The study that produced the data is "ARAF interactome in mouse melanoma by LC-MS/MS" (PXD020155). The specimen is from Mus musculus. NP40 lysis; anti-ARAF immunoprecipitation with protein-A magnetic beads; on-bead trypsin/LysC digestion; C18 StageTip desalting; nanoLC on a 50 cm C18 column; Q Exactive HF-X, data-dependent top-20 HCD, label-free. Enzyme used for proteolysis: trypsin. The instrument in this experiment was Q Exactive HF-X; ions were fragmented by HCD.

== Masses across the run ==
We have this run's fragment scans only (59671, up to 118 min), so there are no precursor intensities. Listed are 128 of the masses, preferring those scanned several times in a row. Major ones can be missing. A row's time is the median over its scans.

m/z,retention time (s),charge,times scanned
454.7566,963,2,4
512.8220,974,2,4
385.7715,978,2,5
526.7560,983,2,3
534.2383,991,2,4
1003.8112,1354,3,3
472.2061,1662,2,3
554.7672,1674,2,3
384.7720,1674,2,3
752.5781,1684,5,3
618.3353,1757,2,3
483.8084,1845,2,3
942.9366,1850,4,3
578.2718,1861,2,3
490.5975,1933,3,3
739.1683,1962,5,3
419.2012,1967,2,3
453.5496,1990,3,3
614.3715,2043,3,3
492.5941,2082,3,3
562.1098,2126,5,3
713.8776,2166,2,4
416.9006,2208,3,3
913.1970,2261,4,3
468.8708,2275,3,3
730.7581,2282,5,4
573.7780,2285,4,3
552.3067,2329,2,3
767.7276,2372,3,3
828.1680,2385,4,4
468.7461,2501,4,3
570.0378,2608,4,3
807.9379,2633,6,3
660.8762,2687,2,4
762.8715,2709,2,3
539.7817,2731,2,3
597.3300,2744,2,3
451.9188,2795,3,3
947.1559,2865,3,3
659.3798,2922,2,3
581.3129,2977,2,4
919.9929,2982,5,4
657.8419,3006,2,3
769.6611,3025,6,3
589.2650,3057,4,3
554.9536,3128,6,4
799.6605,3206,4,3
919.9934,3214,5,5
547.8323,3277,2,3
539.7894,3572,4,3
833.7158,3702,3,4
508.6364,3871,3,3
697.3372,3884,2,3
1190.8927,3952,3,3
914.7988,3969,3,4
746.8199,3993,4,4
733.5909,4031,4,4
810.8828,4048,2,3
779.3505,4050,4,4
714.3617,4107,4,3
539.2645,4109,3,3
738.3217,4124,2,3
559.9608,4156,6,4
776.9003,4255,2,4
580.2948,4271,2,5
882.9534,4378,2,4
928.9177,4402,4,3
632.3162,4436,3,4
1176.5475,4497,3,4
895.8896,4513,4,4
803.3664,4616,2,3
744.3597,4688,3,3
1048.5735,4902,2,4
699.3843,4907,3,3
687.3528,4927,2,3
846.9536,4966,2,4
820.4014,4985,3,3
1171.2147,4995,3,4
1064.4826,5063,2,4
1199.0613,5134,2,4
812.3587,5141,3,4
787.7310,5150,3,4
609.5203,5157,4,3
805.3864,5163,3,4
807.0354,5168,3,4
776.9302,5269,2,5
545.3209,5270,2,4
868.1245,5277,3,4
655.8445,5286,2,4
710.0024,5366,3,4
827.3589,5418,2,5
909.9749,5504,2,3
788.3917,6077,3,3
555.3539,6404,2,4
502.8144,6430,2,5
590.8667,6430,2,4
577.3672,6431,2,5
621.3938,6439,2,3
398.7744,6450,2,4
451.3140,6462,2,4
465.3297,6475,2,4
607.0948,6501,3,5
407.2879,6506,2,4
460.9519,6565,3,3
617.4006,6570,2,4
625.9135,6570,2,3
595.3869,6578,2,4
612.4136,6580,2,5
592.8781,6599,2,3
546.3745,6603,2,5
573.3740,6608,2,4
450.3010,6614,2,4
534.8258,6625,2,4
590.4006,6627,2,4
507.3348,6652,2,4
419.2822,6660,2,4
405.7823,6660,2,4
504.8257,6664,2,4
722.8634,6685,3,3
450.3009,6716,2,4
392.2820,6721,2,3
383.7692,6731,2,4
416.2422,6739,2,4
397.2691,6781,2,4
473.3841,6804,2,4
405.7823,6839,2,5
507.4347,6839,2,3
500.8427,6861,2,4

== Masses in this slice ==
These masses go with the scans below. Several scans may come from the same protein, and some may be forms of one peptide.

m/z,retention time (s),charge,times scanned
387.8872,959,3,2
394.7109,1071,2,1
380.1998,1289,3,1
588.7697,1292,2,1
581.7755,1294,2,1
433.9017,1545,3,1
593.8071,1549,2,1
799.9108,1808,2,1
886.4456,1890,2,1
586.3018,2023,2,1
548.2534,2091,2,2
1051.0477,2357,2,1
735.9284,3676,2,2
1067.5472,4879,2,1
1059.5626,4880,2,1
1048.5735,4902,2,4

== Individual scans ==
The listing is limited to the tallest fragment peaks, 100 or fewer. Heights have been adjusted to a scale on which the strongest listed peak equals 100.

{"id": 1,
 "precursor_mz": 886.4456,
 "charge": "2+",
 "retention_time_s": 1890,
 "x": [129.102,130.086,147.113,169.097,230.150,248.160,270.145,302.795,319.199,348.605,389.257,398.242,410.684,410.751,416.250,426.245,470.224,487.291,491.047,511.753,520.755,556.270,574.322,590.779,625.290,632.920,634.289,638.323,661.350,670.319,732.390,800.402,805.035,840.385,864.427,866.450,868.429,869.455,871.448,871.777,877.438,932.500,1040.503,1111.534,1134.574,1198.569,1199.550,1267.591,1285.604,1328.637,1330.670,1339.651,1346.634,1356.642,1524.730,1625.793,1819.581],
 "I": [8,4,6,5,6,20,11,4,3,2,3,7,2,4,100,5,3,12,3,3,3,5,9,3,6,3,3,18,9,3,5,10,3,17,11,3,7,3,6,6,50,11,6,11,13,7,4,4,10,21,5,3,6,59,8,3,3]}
Suggested sequence: ATPRPDSN(+0.98)SLASSAPATK
Estimated confidence: 0.98
Interpreted peaks: 129.102 y1-18, 130.086 y1-17, 147.113 y1, 169.097 internal-AP, 230.150 y2-18, 248.160 y2, 270.145 b3, 319.199 y3, 398.242 y4-18, 416.250 y4, 426.245 b4, 487.291 y5, 511.753 b10-18^2, 520.755 b10^2, 556.270 b11^2, 574.322 y6, 590.779 b12-18^2, 625.290 y13^2, 634.289 b13-18^2, 638.323 b6, 661.350 y7, 670.319 b14-17^2, 732.390 y8, 800.402 y16^2, 840.385 b8, 877.438 precursor-18^2, 932.500 y10, 1040.503 b10, 1111.534 b11, 1134.574 y12, 1198.569 b12, 1267.591 b13-18, 1285.604 b13, 1328.637 y14-18, 1346.634 y14, 1356.642 b14, 1524.730 b16, 1625.793 b17

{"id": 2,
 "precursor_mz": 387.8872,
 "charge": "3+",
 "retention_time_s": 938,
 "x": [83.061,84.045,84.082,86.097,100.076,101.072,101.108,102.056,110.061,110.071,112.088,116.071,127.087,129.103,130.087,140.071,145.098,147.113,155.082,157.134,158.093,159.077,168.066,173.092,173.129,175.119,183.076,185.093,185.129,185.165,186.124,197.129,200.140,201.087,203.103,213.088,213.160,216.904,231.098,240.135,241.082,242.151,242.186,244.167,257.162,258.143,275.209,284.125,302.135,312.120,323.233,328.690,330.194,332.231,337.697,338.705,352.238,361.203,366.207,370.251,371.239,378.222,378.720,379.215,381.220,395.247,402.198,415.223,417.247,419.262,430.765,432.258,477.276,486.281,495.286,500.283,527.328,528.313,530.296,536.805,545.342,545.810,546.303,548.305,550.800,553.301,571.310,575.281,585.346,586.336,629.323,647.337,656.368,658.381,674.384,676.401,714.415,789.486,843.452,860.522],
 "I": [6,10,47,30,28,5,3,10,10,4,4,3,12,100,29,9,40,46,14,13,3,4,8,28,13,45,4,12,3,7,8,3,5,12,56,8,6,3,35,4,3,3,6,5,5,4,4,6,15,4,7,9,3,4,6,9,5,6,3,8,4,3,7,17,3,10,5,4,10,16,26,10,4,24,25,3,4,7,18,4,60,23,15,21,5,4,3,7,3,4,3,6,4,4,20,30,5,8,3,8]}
Suggested sequence: ATEAIKESGKK
Estimated confidence: 0.99
Interpreted peaks: 84.045 immonium E-18, 84.082 immonium K-17, 86.097 immonium L/I, 101.108 immonium K, 102.056 immonium E, 129.103 y1-18, 130.087 y1-17, 145.098 a2, 147.113 y1, 155.082 b2-18, 173.092 b2, 275.209 y2, 284.125 b3-18, 302.135 b3, 330.194 y6-17^2, 332.231 y3, 338.705 y6^2, 395.247 y7^2, 402.198 internal-KESG, 415.223 internal-TEAI, 419.262 y4, 430.765 y8^2, 486.281 y9-18^2, 495.286 y9^2, 530.296 y5-18, 536.805 y10-18^2, 545.810 y10^2, 548.305 y5, 676.401 y6, 789.486 y7, 860.522 y8

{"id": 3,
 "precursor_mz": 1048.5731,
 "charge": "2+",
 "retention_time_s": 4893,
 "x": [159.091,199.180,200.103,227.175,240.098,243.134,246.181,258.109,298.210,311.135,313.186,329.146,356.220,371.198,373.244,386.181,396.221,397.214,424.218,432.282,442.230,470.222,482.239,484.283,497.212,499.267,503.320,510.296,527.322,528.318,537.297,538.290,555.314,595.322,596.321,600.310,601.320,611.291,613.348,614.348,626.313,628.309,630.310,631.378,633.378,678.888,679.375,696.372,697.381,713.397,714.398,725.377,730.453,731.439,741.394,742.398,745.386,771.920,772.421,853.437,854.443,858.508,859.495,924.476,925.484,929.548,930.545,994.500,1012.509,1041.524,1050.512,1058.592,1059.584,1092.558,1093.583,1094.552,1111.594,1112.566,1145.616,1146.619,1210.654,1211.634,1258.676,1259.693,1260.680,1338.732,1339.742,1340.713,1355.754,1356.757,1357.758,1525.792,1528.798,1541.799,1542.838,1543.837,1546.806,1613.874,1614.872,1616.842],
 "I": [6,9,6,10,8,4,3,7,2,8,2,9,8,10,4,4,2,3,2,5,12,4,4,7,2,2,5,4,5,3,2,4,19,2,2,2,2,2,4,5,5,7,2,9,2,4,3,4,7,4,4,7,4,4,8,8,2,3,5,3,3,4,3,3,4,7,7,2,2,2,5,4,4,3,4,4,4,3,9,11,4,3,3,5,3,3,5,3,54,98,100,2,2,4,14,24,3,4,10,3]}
Suggested sequence: LLEQAWPLSEAQVQASVVK
Estimated confidence: 0.99
Interpreted peaks: 159.091 immonium W, 199.180 a2, 227.175 b2, 246.181 y2, 311.135 internal-EQA-18, 329.146 internal-EQA, 356.220 b3, 386.181 internal-QAW, 432.282 y4, 442.230 internal-LEQA, 484.283 b4, 503.320 y5, 527.322 a5, 537.297 b5-18, 538.290 b5-17, 555.314 b5, 614.348 y6-17, 626.313 internal-PLSEAQ, 631.378 y6, 713.397 a6, 730.453 y7, 741.394 b6, 858.508 y8, 929.548 y9, 930.545 y9 iso1, 1058.592 y10, 1145.616 y11, 1146.619 y11 iso1, 1338.732 y13-17, 1339.742 y13-17 iso1, 1355.754 y13

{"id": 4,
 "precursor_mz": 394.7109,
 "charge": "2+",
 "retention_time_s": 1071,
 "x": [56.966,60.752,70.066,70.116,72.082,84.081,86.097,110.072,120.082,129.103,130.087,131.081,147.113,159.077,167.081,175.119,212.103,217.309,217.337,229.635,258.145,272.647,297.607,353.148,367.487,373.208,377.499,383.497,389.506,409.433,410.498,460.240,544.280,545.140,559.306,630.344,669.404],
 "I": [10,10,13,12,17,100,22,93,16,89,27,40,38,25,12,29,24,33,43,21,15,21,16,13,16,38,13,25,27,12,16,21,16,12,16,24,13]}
Suggested sequence: ASAVSPEK
Estimated confidence: 0.99
Interpreted peaks: 70.066 immonium P, 72.082 immonium V, 84.081 immonium K-17, 129.103 y1-18, 130.087 y1-17, 131.081 a2, 147.113 y1, 159.077 b2, 212.103 b3-18, 258.145 y2-18, 373.208 y3, 460.240 y4, 559.306 y5, 630.344 y6

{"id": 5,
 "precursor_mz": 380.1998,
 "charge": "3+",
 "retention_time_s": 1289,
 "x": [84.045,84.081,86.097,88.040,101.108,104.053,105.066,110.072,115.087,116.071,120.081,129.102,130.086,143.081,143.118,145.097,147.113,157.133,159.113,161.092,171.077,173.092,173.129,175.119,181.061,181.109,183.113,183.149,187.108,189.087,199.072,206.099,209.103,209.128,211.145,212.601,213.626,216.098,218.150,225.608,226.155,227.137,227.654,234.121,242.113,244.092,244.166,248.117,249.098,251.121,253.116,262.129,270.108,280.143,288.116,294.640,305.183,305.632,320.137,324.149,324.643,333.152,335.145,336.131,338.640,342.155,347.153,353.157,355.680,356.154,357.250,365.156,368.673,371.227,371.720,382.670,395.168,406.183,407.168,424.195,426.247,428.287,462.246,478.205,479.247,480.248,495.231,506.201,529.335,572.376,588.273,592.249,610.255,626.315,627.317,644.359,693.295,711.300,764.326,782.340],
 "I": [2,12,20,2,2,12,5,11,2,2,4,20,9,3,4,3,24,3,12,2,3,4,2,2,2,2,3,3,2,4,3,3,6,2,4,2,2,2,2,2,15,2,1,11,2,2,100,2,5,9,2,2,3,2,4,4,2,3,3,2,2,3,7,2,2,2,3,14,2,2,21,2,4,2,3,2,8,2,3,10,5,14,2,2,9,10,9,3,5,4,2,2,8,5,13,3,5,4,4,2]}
Suggested sequence: SQHAADTALPK
Estimated confidence: 0.99
Interpreted peaks: 84.045 immonium Q-17, 84.081 immonium K-17, 86.097 immonium L/I, 88.040 immonium D, 101.108 immonium K, 110.072 immonium H, 115.087 internal-AA-28, 129.102 y1-18, 130.086 y1-17, 143.081 internal-AA, 145.097 internal-TA-28, 147.113 y1, 173.092 internal-TA, 181.109 internal-HA-28, 183.149 internal-LP-28, 199.072 b2-17, 209.103 internal-HA, 211.145 internal-LP, 212.601 b4^2, 216.098 b2, 226.155 y2-18, 227.137 y2-17, 244.166 y2, 248.117 b5^2, 305.632 b6^2, 335.145 b3-18, 336.131 b3-17, 347.153 b7-18^2, 353.157 b3, 356.154 b7^2, 357.250 y3, 382.670 b8-18^2, 395.168 internal-HAAD, 406.183 b4-18, 407.168 b4-17, 424.195 b4, 428.287 y4, 462.246 y9^2, 478.205 b5-17, 495.231 b5, 529.335 y5, 592.249 b6-18, 610.255 b6, 644.359 y6, 693.295 b7-18, 711.300 b7, 764.326 b8-18, 782.340 b8

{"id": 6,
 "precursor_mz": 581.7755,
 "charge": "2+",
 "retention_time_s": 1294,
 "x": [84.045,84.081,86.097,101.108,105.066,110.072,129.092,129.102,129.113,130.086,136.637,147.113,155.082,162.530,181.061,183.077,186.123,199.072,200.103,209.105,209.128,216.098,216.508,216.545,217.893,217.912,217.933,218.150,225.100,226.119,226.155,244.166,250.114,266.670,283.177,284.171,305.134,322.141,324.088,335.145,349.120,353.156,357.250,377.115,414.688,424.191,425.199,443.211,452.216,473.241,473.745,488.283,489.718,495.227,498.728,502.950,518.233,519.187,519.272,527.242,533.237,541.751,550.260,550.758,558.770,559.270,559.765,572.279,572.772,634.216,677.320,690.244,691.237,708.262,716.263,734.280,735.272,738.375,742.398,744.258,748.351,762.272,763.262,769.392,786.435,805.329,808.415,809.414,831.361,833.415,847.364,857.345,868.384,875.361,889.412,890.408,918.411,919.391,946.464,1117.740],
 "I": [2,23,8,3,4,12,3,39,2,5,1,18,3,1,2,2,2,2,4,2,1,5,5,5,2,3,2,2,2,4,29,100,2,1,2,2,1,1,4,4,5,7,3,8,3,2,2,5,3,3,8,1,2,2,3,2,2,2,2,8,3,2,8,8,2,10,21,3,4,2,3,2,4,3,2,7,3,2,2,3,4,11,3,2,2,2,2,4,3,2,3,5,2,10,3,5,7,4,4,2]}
Against scan 5, the neutral mass is about 23.96 Da heavier. The peaks in common include scan 5's b2, b3, b4, b5, y1, y2 and y3. Shifted by that mass: scan 5's b6 to 634.216, b7 to 735.272.
Suggested sequence: SQHAADTALPK, carrying an aluminium ion in place of three protons (+23.958 Da) at an undetermined site
Estimated confidence: 0.90
Interpreted peaks: 84.045 immonium Q-17, 84.081 immonium K-17, 86.097 immonium L/I, 101.108 immonium K, 110.072 immonium H, 129.102 y1-18, 130.086 y1-17, 147.113 y1, 199.072 b2-17, 216.098 b2, 226.155 y2-18, 244.166 y2, 335.145 b3-18, 353.156 b3, 357.250 y3, 424.191 b4, 495.227 b5, 572.772 precursor-18^2, 634.216 b6, 735.272 b7, 919.391 b9

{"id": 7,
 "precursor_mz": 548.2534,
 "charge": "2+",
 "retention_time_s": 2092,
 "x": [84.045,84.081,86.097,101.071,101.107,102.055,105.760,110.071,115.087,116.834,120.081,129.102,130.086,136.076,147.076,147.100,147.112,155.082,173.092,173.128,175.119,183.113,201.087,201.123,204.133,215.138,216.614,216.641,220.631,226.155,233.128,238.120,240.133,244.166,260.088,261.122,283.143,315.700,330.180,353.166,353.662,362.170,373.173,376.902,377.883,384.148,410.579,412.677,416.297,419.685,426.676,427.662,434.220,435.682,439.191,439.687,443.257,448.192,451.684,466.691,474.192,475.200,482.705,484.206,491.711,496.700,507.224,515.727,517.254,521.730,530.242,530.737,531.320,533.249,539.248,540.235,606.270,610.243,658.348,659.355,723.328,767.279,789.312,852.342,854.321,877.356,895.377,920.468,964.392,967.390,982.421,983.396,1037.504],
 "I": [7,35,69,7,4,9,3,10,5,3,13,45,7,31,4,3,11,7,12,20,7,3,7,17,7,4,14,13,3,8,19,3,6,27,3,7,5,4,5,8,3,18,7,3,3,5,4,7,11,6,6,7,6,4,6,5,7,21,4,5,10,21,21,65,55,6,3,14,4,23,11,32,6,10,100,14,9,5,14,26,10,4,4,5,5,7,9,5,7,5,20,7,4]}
Suggested sequence: LSGDLEAGAPK, carrying a calcium ion in place of two protons (+37.947 Da) at an undetermined site
Estimated confidence: 0.90
Interpreted peaks: 84.081 immonium K-17, 86.097 immonium L/I, 101.107 immonium K, 129.102 y1-18, 130.086 y1-17, 147.112 y1, 173.128 a2, 183.113 b2-18, 201.123 b2, 226.155 y2-18, 240.133 b3-18, 244.166 y2, 260.088 internal-SGD, 353.166 y7-18^2, 353.662 y7-17^2, 362.170 y7^2, 373.173 b4, 419.685 y8^2, 439.191 y9-18^2, 439.687 y9-17^2, 443.257 y5, 448.192 y9^2, 482.705 y10-18^2, 491.711 y10^2, 539.248 precursor-18^2, 610.243 y6, 723.328 y7, 852.342 b9, 877.356 y9-18, 895.377 y9, 964.392 y10-18, 982.421 y10

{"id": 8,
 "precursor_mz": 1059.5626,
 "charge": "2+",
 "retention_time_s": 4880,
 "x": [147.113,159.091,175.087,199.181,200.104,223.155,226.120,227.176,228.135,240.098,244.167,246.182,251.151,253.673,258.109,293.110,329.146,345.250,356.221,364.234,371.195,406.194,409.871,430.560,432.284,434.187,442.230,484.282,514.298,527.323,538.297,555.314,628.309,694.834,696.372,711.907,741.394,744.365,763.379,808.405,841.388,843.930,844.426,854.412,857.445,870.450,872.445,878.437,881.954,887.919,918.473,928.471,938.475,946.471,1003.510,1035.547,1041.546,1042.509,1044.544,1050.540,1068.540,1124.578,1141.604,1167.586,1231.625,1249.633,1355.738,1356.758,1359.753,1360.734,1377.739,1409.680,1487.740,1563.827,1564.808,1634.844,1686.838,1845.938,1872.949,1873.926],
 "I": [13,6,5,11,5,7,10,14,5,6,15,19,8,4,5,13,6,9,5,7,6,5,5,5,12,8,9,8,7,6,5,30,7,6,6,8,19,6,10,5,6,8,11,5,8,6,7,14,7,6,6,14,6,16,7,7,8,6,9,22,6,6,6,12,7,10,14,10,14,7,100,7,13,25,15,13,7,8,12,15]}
Relative to scan 3, this peptide measures about 21.98 Da heavier. Recurring here: scan 3's b2, b3, b4, b5, b6, y2 and y4. Moved by the same mass: that scan's y11 to 1167.586, y13 to 1377.739.
Suggested sequence: LLEQAWPLSEAQVQASVVK with a sodium ion in place of a proton (+21.982 Da); the site is not settled
Estimated confidence: 0.90
Interpreted peaks: 147.113 y1, 159.091 immonium W, 199.181 a2, 200.104 internal-QA, 227.176 b2, 228.135 internal-QV, 240.098 internal-EQ-18, 246.182 y2, 258.109 internal-EQ, 329.146 internal-EQA, 345.250 y3, 356.221 b3, 371.195 internal-LEQ, 432.284 y4, 442.230 internal-LEQA, 484.282 b4, 527.323 a5, 538.297 b5-17, 555.314 b5, 741.394 b6, 881.954 y16^2, 946.471 y17^2, 1050.540 precursor-18^2, 1167.586 y11, 1360.734 y13-17, 1377.739 y13, 1487.740 b13, 1563.827 y14, 1634.844 y15, 1686.838 b15, 1872.949 b17, 1873.926 y17-18

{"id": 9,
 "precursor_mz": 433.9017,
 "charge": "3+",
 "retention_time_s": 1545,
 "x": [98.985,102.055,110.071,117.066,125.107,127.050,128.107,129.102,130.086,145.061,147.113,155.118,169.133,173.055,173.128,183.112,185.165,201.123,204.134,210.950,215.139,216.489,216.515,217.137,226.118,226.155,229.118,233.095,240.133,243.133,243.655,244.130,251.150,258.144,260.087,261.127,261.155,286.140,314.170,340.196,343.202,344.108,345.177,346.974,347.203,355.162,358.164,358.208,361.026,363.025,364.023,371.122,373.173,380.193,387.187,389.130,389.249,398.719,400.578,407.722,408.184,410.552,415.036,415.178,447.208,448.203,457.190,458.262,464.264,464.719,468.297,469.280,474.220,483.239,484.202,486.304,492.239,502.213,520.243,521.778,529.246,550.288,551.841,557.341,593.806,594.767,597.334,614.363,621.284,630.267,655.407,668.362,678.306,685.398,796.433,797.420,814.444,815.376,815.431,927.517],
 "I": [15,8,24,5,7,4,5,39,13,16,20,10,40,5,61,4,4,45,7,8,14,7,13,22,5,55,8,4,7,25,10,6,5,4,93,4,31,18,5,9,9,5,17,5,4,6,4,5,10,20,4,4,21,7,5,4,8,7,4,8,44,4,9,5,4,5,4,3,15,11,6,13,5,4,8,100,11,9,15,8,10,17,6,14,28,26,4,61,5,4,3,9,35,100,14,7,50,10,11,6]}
Relative to scan 7, the neutral mass is about 204.19 Da heavier. The peaks in common include scan 7's b2, b4 and y1. Shifted by that mass, divided by the ion's charge: scan 7's y6 to 814.444 (y8 here), y7 to 927.517 (y9 here), y7^2 to 464.264 (y9^2 here), y8^2 to 521.778 (y10^2 here), y9^2 to 550.288 (y11^2 here).
Suggested sequence: LSGDLEAGAPKNK
Estimated confidence: 0.99
Interpreted peaks: 102.055 immonium E, 117.066 internal-SG-28, 127.050 internal-SG-18, 129.102 y1-18, 130.086 y1-17, 145.061 internal-SG, 147.113 y1, 173.055 internal-GD, 173.128 a2, 183.112 b2-18, 201.123 b2, 215.139 internal-LE-28, 226.118 internal-GAP, 226.155 internal-PK, 229.118 internal-DL, 240.133 b3-18, 243.133 internal-LE, 243.655 y4^2, 244.130 y2-17, 258.144 b3, 260.087 internal-SGD, 261.155 y2, 286.140 internal-GDL, 314.170 internal-LEA, 340.196 internal-PKN, 343.202 y7^2, 345.177 a4, 355.162 b4-18, 373.173 b4, 389.249 y3, 398.719 y8-18^2, 407.722 y8^2, 415.178 internal-GDLE, 464.264 y9^2, 469.280 y4-17, 486.304 y4, 521.778 y10^2, 550.288 y11^2, 557.341 y5, 593.806 y12^2, 597.334 y6-17, 614.363 y6, 668.362 y7-17, 685.398 y7, 796.433 y8-18, 797.420 y8-17, 814.444 y8, 927.517 y9

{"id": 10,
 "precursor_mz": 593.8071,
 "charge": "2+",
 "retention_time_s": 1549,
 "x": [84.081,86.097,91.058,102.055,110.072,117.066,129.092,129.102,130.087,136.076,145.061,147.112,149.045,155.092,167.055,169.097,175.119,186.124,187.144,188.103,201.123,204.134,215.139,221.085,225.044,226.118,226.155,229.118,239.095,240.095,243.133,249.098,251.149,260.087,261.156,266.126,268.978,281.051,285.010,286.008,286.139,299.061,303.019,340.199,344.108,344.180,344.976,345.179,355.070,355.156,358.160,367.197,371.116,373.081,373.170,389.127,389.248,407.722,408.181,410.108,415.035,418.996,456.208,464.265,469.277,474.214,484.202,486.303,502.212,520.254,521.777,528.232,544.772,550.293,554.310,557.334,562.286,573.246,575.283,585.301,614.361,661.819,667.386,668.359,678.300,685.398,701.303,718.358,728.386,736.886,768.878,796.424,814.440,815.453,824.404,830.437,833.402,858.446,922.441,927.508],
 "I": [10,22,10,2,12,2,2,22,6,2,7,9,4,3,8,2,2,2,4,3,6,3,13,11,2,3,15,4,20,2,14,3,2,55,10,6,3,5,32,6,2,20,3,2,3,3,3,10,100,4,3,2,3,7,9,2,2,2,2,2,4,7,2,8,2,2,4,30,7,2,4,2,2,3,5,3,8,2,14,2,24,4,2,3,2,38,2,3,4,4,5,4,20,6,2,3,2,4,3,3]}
Relative to scan 9, the neutral mass is about 113.08 Da lighter. Recurring here: that scan's y6, y7, y8, y8^2, y9, y9^2, y10^2 and y11^2. Moved by the same mass: that scan's b3 to 145.061 (b2 here), b4 to 260.087 (b3 here).
Suggested sequence: SGDLEAGAPKNK
Estimated confidence: 0.99
Interpreted peaks: 84.081 immonium K-17, 86.097 immonium L/I, 102.055 immonium E, 117.066 a2, 129.102 y1-18, 130.087 y1-17, 145.061 b2, 147.112 y1, 226.118 internal-GAP, 260.087 b3, 261.156 y2, 286.139 internal-GDL, 340.199 internal-PKN, 345.179 a4, 355.156 b4-18, 358.160 internal-DLE, 373.170 b4, 389.248 y3, 407.722 y8^2, 464.265 y9^2, 469.277 y4-17, 474.214 a5, 484.202 b5-18, 486.303 y4, 502.212 b5, 521.777 y10^2, 550.293 y11^2, 557.334 y5, 573.246 b6, 585.301 precursor-17^2, 614.361 y6, 685.398 y7, 701.303 b8, 796.424 y8-18, 814.440 y8, 927.508 y9

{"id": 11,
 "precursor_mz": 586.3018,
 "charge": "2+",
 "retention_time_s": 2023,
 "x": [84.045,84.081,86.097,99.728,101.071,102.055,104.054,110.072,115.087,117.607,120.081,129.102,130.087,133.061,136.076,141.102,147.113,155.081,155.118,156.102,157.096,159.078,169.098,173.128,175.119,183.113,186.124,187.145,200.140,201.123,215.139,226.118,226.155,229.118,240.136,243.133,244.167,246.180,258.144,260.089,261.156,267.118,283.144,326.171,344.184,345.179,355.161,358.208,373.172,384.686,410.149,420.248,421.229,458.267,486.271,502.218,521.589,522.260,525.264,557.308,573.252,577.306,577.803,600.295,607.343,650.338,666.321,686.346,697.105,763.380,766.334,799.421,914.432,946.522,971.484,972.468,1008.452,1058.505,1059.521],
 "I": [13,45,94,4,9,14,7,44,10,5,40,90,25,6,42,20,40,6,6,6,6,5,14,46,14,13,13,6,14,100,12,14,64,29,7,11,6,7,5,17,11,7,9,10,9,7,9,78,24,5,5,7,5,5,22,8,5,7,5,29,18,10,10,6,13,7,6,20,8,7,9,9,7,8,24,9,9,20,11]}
Compared with scan 9, this peptide measures about 128.09 Da lighter. The peaks in common include that scan's b2, b3 and b4. Shifted by that mass: that scan's y2 to 133.061 (y1 here), y3 to 261.156 (y2 here), y4 to 358.208 (y3 here), y6 to 486.271 (y5 here), y7 to 557.308 (y6 here).
Suggested sequence: LSGDLEAGAPKN
Estimated confidence: 0.99
Interpreted peaks: 84.045 immonium E-18, 84.081 immonium K-17, 86.097 immonium L/I, 102.055 immonium E, 133.061 y1, 173.128 a2, 183.113 b2-18, 201.123 b2, 226.118 internal-GAP, 240.136 b3-18, 258.144 b3, 260.089 internal-SGD, 261.156 y2, 345.179 a4, 355.161 b4-18, 358.208 y3, 373.172 b4, 486.271 y5, 557.308 y6, 577.306 precursor-18^2, 577.803 precursor-18^2 iso1, 686.346 b7, 799.421 y8, 971.484 y10, 1058.505 y11

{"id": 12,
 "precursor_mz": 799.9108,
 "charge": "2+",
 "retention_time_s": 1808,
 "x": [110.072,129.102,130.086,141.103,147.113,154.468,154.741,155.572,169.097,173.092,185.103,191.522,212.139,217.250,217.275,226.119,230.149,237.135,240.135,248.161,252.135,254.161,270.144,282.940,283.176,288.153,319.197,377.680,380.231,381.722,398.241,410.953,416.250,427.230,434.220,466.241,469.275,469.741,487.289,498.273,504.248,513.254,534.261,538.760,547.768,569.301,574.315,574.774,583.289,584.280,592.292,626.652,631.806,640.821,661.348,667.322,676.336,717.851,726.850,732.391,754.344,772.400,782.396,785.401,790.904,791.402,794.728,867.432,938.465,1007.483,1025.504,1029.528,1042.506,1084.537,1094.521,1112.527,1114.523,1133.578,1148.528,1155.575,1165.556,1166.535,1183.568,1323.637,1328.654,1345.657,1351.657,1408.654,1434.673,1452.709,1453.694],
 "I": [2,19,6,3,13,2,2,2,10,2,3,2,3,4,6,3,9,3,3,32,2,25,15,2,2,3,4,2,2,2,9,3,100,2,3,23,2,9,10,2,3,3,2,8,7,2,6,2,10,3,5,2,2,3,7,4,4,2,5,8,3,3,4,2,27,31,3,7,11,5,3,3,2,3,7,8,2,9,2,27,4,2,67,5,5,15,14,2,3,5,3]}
Relative to scan 1, the neutral mass is about 173.07 Da lighter. Shared peaks include scan 1's y1, y2, y3, y4, y5, y6, y7 and y8. Shifted by that mass, divided by the ion's charge: that scan's b8 to 667.322 (b6 here), b10 to 867.432 (b8 here), b10^2 to 434.220 (b8^2 here), b11 to 938.465 (b9 here), b11^2 to 469.741 (b9^2 here).
Suggested sequence: PRPDSNSLASSAPATK
Estimated confidence: 0.99
Interpreted peaks: 129.102 y1-18, 130.086 y1-17, 141.103 internal-AP-28, 147.113 y1, 169.097 internal-AP, 173.092 internal-AT, 230.149 y2-18, 237.135 b2-17, 240.135 internal-APA, 248.161 y2, 252.135 internal-PAT-18, 254.161 b2, 270.144 internal-PAT, 319.197 y3, 398.241 y4-18, 416.250 y4, 434.220 b8^2, 466.241 b4, 469.275 y5-18, 469.741 b9^2, 487.289 y5, 504.248 b10-18^2, 513.254 b10^2, 547.768 b11-18^2, 574.315 y6, 583.289 b12-18^2, 592.292 b12^2, 631.806 b13-18^2, 640.821 b13^2, 661.348 y7, 667.322 b6, 676.336 b14^2, 717.851 b15-18^2, 726.850 b15^2, 732.391 y8, 754.344 b7, 790.904 precursor-18^2, 791.402 precursor-17^2, 867.432 b8, 938.465 b9, 1007.483 b10-18, 1025.504 b10, 1029.528 y11-17, 1084.537 a11, 1094.521 b11-18, 1112.527 b11, 1133.578 y12, 1155.575 a12, 1165.556 b12-18, 1166.535 b12-17, 1183.568 b12, 1345.657 y14, 1351.657 b14, 1452.709 b15

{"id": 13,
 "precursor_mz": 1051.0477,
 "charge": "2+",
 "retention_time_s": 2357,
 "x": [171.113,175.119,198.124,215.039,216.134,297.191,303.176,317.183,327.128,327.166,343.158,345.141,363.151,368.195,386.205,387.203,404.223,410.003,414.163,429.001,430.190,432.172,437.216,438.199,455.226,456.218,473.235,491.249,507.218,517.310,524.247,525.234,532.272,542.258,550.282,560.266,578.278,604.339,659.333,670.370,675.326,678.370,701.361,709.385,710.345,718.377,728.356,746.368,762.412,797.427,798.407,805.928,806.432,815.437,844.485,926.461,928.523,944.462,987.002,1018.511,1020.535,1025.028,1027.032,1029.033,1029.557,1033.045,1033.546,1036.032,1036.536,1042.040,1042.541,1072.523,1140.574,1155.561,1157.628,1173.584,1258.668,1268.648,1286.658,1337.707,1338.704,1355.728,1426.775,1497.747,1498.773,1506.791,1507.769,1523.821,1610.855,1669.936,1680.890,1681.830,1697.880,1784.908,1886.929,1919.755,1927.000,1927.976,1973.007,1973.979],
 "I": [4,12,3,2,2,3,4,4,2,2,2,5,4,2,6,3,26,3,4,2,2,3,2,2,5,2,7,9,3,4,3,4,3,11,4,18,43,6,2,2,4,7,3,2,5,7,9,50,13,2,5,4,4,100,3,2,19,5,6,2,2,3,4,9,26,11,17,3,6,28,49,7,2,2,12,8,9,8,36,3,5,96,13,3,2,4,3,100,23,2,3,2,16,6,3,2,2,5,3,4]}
Suggested sequence: KSTSSSPAPTQTLPNSITQR
Estimated confidence: 0.99
Interpreted peaks: 175.119 y1, 198.124 b2-18, 216.134 b2, 303.176 y2, 317.183 b3, 327.166 internal-PTQ, 363.151 internal-STSS, 386.205 b4-18, 387.203 y3-17, 404.223 y3, 473.235 b5-18, 491.249 b5, 517.310 y4, 550.282 a6, 560.266 b6-18, 578.278 b6, 604.339 y5, 675.326 b7, 678.370 y12^2, 701.361 y6-17, 718.377 y6, 728.356 b8-18, 746.368 b8, 762.412 y14^2, 797.427 y7-18, 798.407 y7-17, 805.928 y15^2, 806.432 y15^2 iso1, 815.437 y7, 926.461 b10-18, 928.523 y8, 944.462 b10, 987.002 y19^2, 1029.557 y9, 1042.040 precursor-18^2, 1042.541 precursor-17^2, 1072.523 b11, 1155.561 b12-18, 1157.628 y10, 1173.584 b12, 1258.668 y11, 1268.648 b13-18, 1286.658 b13, 1337.707 y12-18, 1338.704 y12-17, 1355.728 y12, 1426.775 y13, 1497.747 b15, 1506.791 y14-17, 1523.821 y14, 1610.855 y15, 1697.880 b17, 1784.908 y17, 1927.000 b19, 1973.007 y19

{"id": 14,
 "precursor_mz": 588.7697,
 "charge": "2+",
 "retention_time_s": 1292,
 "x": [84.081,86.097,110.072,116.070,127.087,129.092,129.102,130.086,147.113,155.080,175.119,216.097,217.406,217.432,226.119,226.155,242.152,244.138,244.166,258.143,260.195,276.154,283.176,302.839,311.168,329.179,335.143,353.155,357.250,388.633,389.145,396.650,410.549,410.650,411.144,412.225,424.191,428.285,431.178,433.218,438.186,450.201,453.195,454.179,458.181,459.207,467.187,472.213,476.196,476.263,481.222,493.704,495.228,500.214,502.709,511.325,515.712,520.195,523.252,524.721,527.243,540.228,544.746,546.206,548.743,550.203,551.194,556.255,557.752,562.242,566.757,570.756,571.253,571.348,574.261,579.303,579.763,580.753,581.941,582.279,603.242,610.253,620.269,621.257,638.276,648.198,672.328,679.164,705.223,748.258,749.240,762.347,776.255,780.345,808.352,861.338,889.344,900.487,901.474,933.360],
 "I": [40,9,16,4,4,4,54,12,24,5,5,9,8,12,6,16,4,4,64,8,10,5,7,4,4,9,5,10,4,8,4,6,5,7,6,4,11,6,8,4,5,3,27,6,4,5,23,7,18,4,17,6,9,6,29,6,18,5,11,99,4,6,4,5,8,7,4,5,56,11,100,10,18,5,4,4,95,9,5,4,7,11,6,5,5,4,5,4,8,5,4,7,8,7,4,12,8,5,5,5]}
Compared with scan 5, this peptide measures about 37.95 Da heavier. Shared peaks include that scan's b2, b3, b4, b5, y1, y2, y3 and y4. Shifted by that mass, divided by the ion's charge: scan 5's b6 to 648.198, b7 to 749.240, y9^2 to 481.222.
Suggested sequence: SQHAADTALPK and a calcium ion in place of two protons (+37.947 Da), position not fixed by the fragments
Estimated confidence: 0.90
Interpreted peaks: 84.081 immonium K-17, 86.097 immonium L/I, 110.072 immonium H, 129.102 y1-18, 130.086 y1-17, 147.113 y1, 216.097 b2, 226.155 y2-18, 244.166 y2, 335.143 b3-18, 353.155 b3, 357.250 y3, 410.650 b8^2, 424.191 b4, 428.285 y4, 458.181 b9-18^2, 467.187 b9^2, 472.213 y9-18^2, 481.222 y9^2, 495.228 b5, 511.325 y5-18, 515.712 b10^2, 579.763 precursor-18^2, 648.198 b6, 749.240 b7, 933.360 b9

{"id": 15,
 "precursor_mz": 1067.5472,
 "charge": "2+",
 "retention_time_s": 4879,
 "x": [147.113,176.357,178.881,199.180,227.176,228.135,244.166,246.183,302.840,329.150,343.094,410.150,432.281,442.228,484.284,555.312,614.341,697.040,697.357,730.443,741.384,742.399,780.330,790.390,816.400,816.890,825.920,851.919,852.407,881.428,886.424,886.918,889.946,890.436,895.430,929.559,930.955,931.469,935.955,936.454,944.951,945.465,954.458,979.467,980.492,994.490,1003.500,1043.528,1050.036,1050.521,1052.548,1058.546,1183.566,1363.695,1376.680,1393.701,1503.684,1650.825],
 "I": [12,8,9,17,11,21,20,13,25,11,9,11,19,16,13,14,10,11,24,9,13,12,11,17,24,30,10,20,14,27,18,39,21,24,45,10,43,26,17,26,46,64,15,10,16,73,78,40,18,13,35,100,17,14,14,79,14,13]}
Against scan 3, this peptide measures about 37.95 Da heavier. The peaks in common include that scan's b2, b4, b5, b6, y2, y4, y7 and y9. Shifted by that mass: scan 3's y11 to 1183.566, y13 to 1393.701.
Suggested sequence: LLEQAWPLSEAQVQASVVK with a calcium ion in place of two protons (+37.947 Da); the site is not settled
Estimated confidence: 0.90
Interpreted peaks: 147.113 y1, 199.180 a2, 227.176 b2, 246.183 y2, 432.281 y4, 442.228 internal-LEQA, 484.284 b4, 555.312 b5, 614.341 y6-17, 697.357 y13^2, 730.443 y7, 741.384 b6, 790.390 y14^2, 825.920 y15^2, 881.428 y16-17^2, 889.946 y16^2, 929.559 y9, 945.465 y17-18^2, 954.458 y17^2, 1058.546 precursor-18^2, 1183.566 y11, 1376.680 y13-17, 1393.701 y13, 1650.825 y15

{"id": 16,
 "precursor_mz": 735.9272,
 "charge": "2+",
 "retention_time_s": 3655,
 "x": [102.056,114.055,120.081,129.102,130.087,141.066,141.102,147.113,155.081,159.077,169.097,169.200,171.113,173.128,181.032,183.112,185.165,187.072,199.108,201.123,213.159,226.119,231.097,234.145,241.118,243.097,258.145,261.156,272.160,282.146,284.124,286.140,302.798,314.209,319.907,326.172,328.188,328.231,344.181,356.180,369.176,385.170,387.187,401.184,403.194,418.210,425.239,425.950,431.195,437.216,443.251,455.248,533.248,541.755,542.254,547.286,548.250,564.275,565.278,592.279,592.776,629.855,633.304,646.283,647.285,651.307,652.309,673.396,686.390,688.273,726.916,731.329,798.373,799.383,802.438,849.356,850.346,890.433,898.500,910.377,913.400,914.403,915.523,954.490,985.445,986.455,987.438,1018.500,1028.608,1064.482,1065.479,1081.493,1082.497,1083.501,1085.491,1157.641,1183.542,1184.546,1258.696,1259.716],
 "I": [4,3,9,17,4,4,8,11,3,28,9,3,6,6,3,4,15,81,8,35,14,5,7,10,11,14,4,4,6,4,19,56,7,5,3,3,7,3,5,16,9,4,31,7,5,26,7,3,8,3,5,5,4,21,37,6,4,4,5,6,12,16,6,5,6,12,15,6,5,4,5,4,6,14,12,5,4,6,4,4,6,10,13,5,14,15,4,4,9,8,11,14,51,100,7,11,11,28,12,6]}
Suggested sequence: VLTELLEQERLK
Estimated confidence: 0.90
Interpreted peaks: 102.056 immonium E, 129.102 y1-18, 130.087 y1-17, 147.113 y1, 185.165 a2, 213.159 b2, 314.209 b3, 425.239 b4-18, 443.251 b4, 629.855 y10^2, 673.396 y5, 686.390 y11^2, 726.916 precursor-18^2, 802.438 y6, 898.500 y7-17, 915.523 y7, 1028.608 y8, 1157.641 y9, 1258.696 y10

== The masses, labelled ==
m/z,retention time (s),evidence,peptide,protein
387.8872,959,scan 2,ATEAIKESGKK,Tcof1
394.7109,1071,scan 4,ASAVSPEK,Tcof1
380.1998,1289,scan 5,SQHAADTALPK,Tcof1
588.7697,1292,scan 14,"SQHAADTALPK and a calcium ion in place of two protons (+37.947 Da), position not fixed by the fragments",Tcof1
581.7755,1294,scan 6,"SQHAADTALPK plus an aluminium ion in place of three protons (+23.958 Da), site not determined",Tcof1
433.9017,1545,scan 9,LSGDLEAGAPKNK,Tcof1
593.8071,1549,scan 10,SGDLEAGAPKNK,Tcof1
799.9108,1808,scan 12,PRPDSNSLASSAPATK,Tcof1
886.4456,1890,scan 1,ATPRPDSN(+0.98)SLASSAPATK,Tcof1
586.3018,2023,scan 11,LSGDLEAGAPKN,Tcof1
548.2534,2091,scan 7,LSGDLEAGAPK with a calcium ion in place of two protons (+37.947 Da); the site is not settled,Tcof1
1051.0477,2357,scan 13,KSTSSSPAPTQTLPNSITQR,Tcof1
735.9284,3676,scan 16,VLTELLEQERLK,Tcof1
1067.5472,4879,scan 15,LLEQAWPLSEAQVQASVVK + a calcium ion in place of two protons (+37.947 Da) (site open),Tcof1
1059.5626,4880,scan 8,LLEQAWPLSEAQVQASVVK + a sodium ion in place of a proton (+21.982 Da) (site open),Tcof1
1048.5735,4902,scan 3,LLEQAWPLSEAQVQASVVK,Tcof1

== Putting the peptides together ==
- Scans 1, 2, 3, 4, 5, 6, 7, 8, 9, 10, 11, 12, 13, 14, 15 and 16: 12 peptides of Treacle protein (Tcof1, O08784). These scans cover residues 1065-1082, 1093-1103, 1123-1184, 1190-1202 and 1212-1219 of its 1320 residues.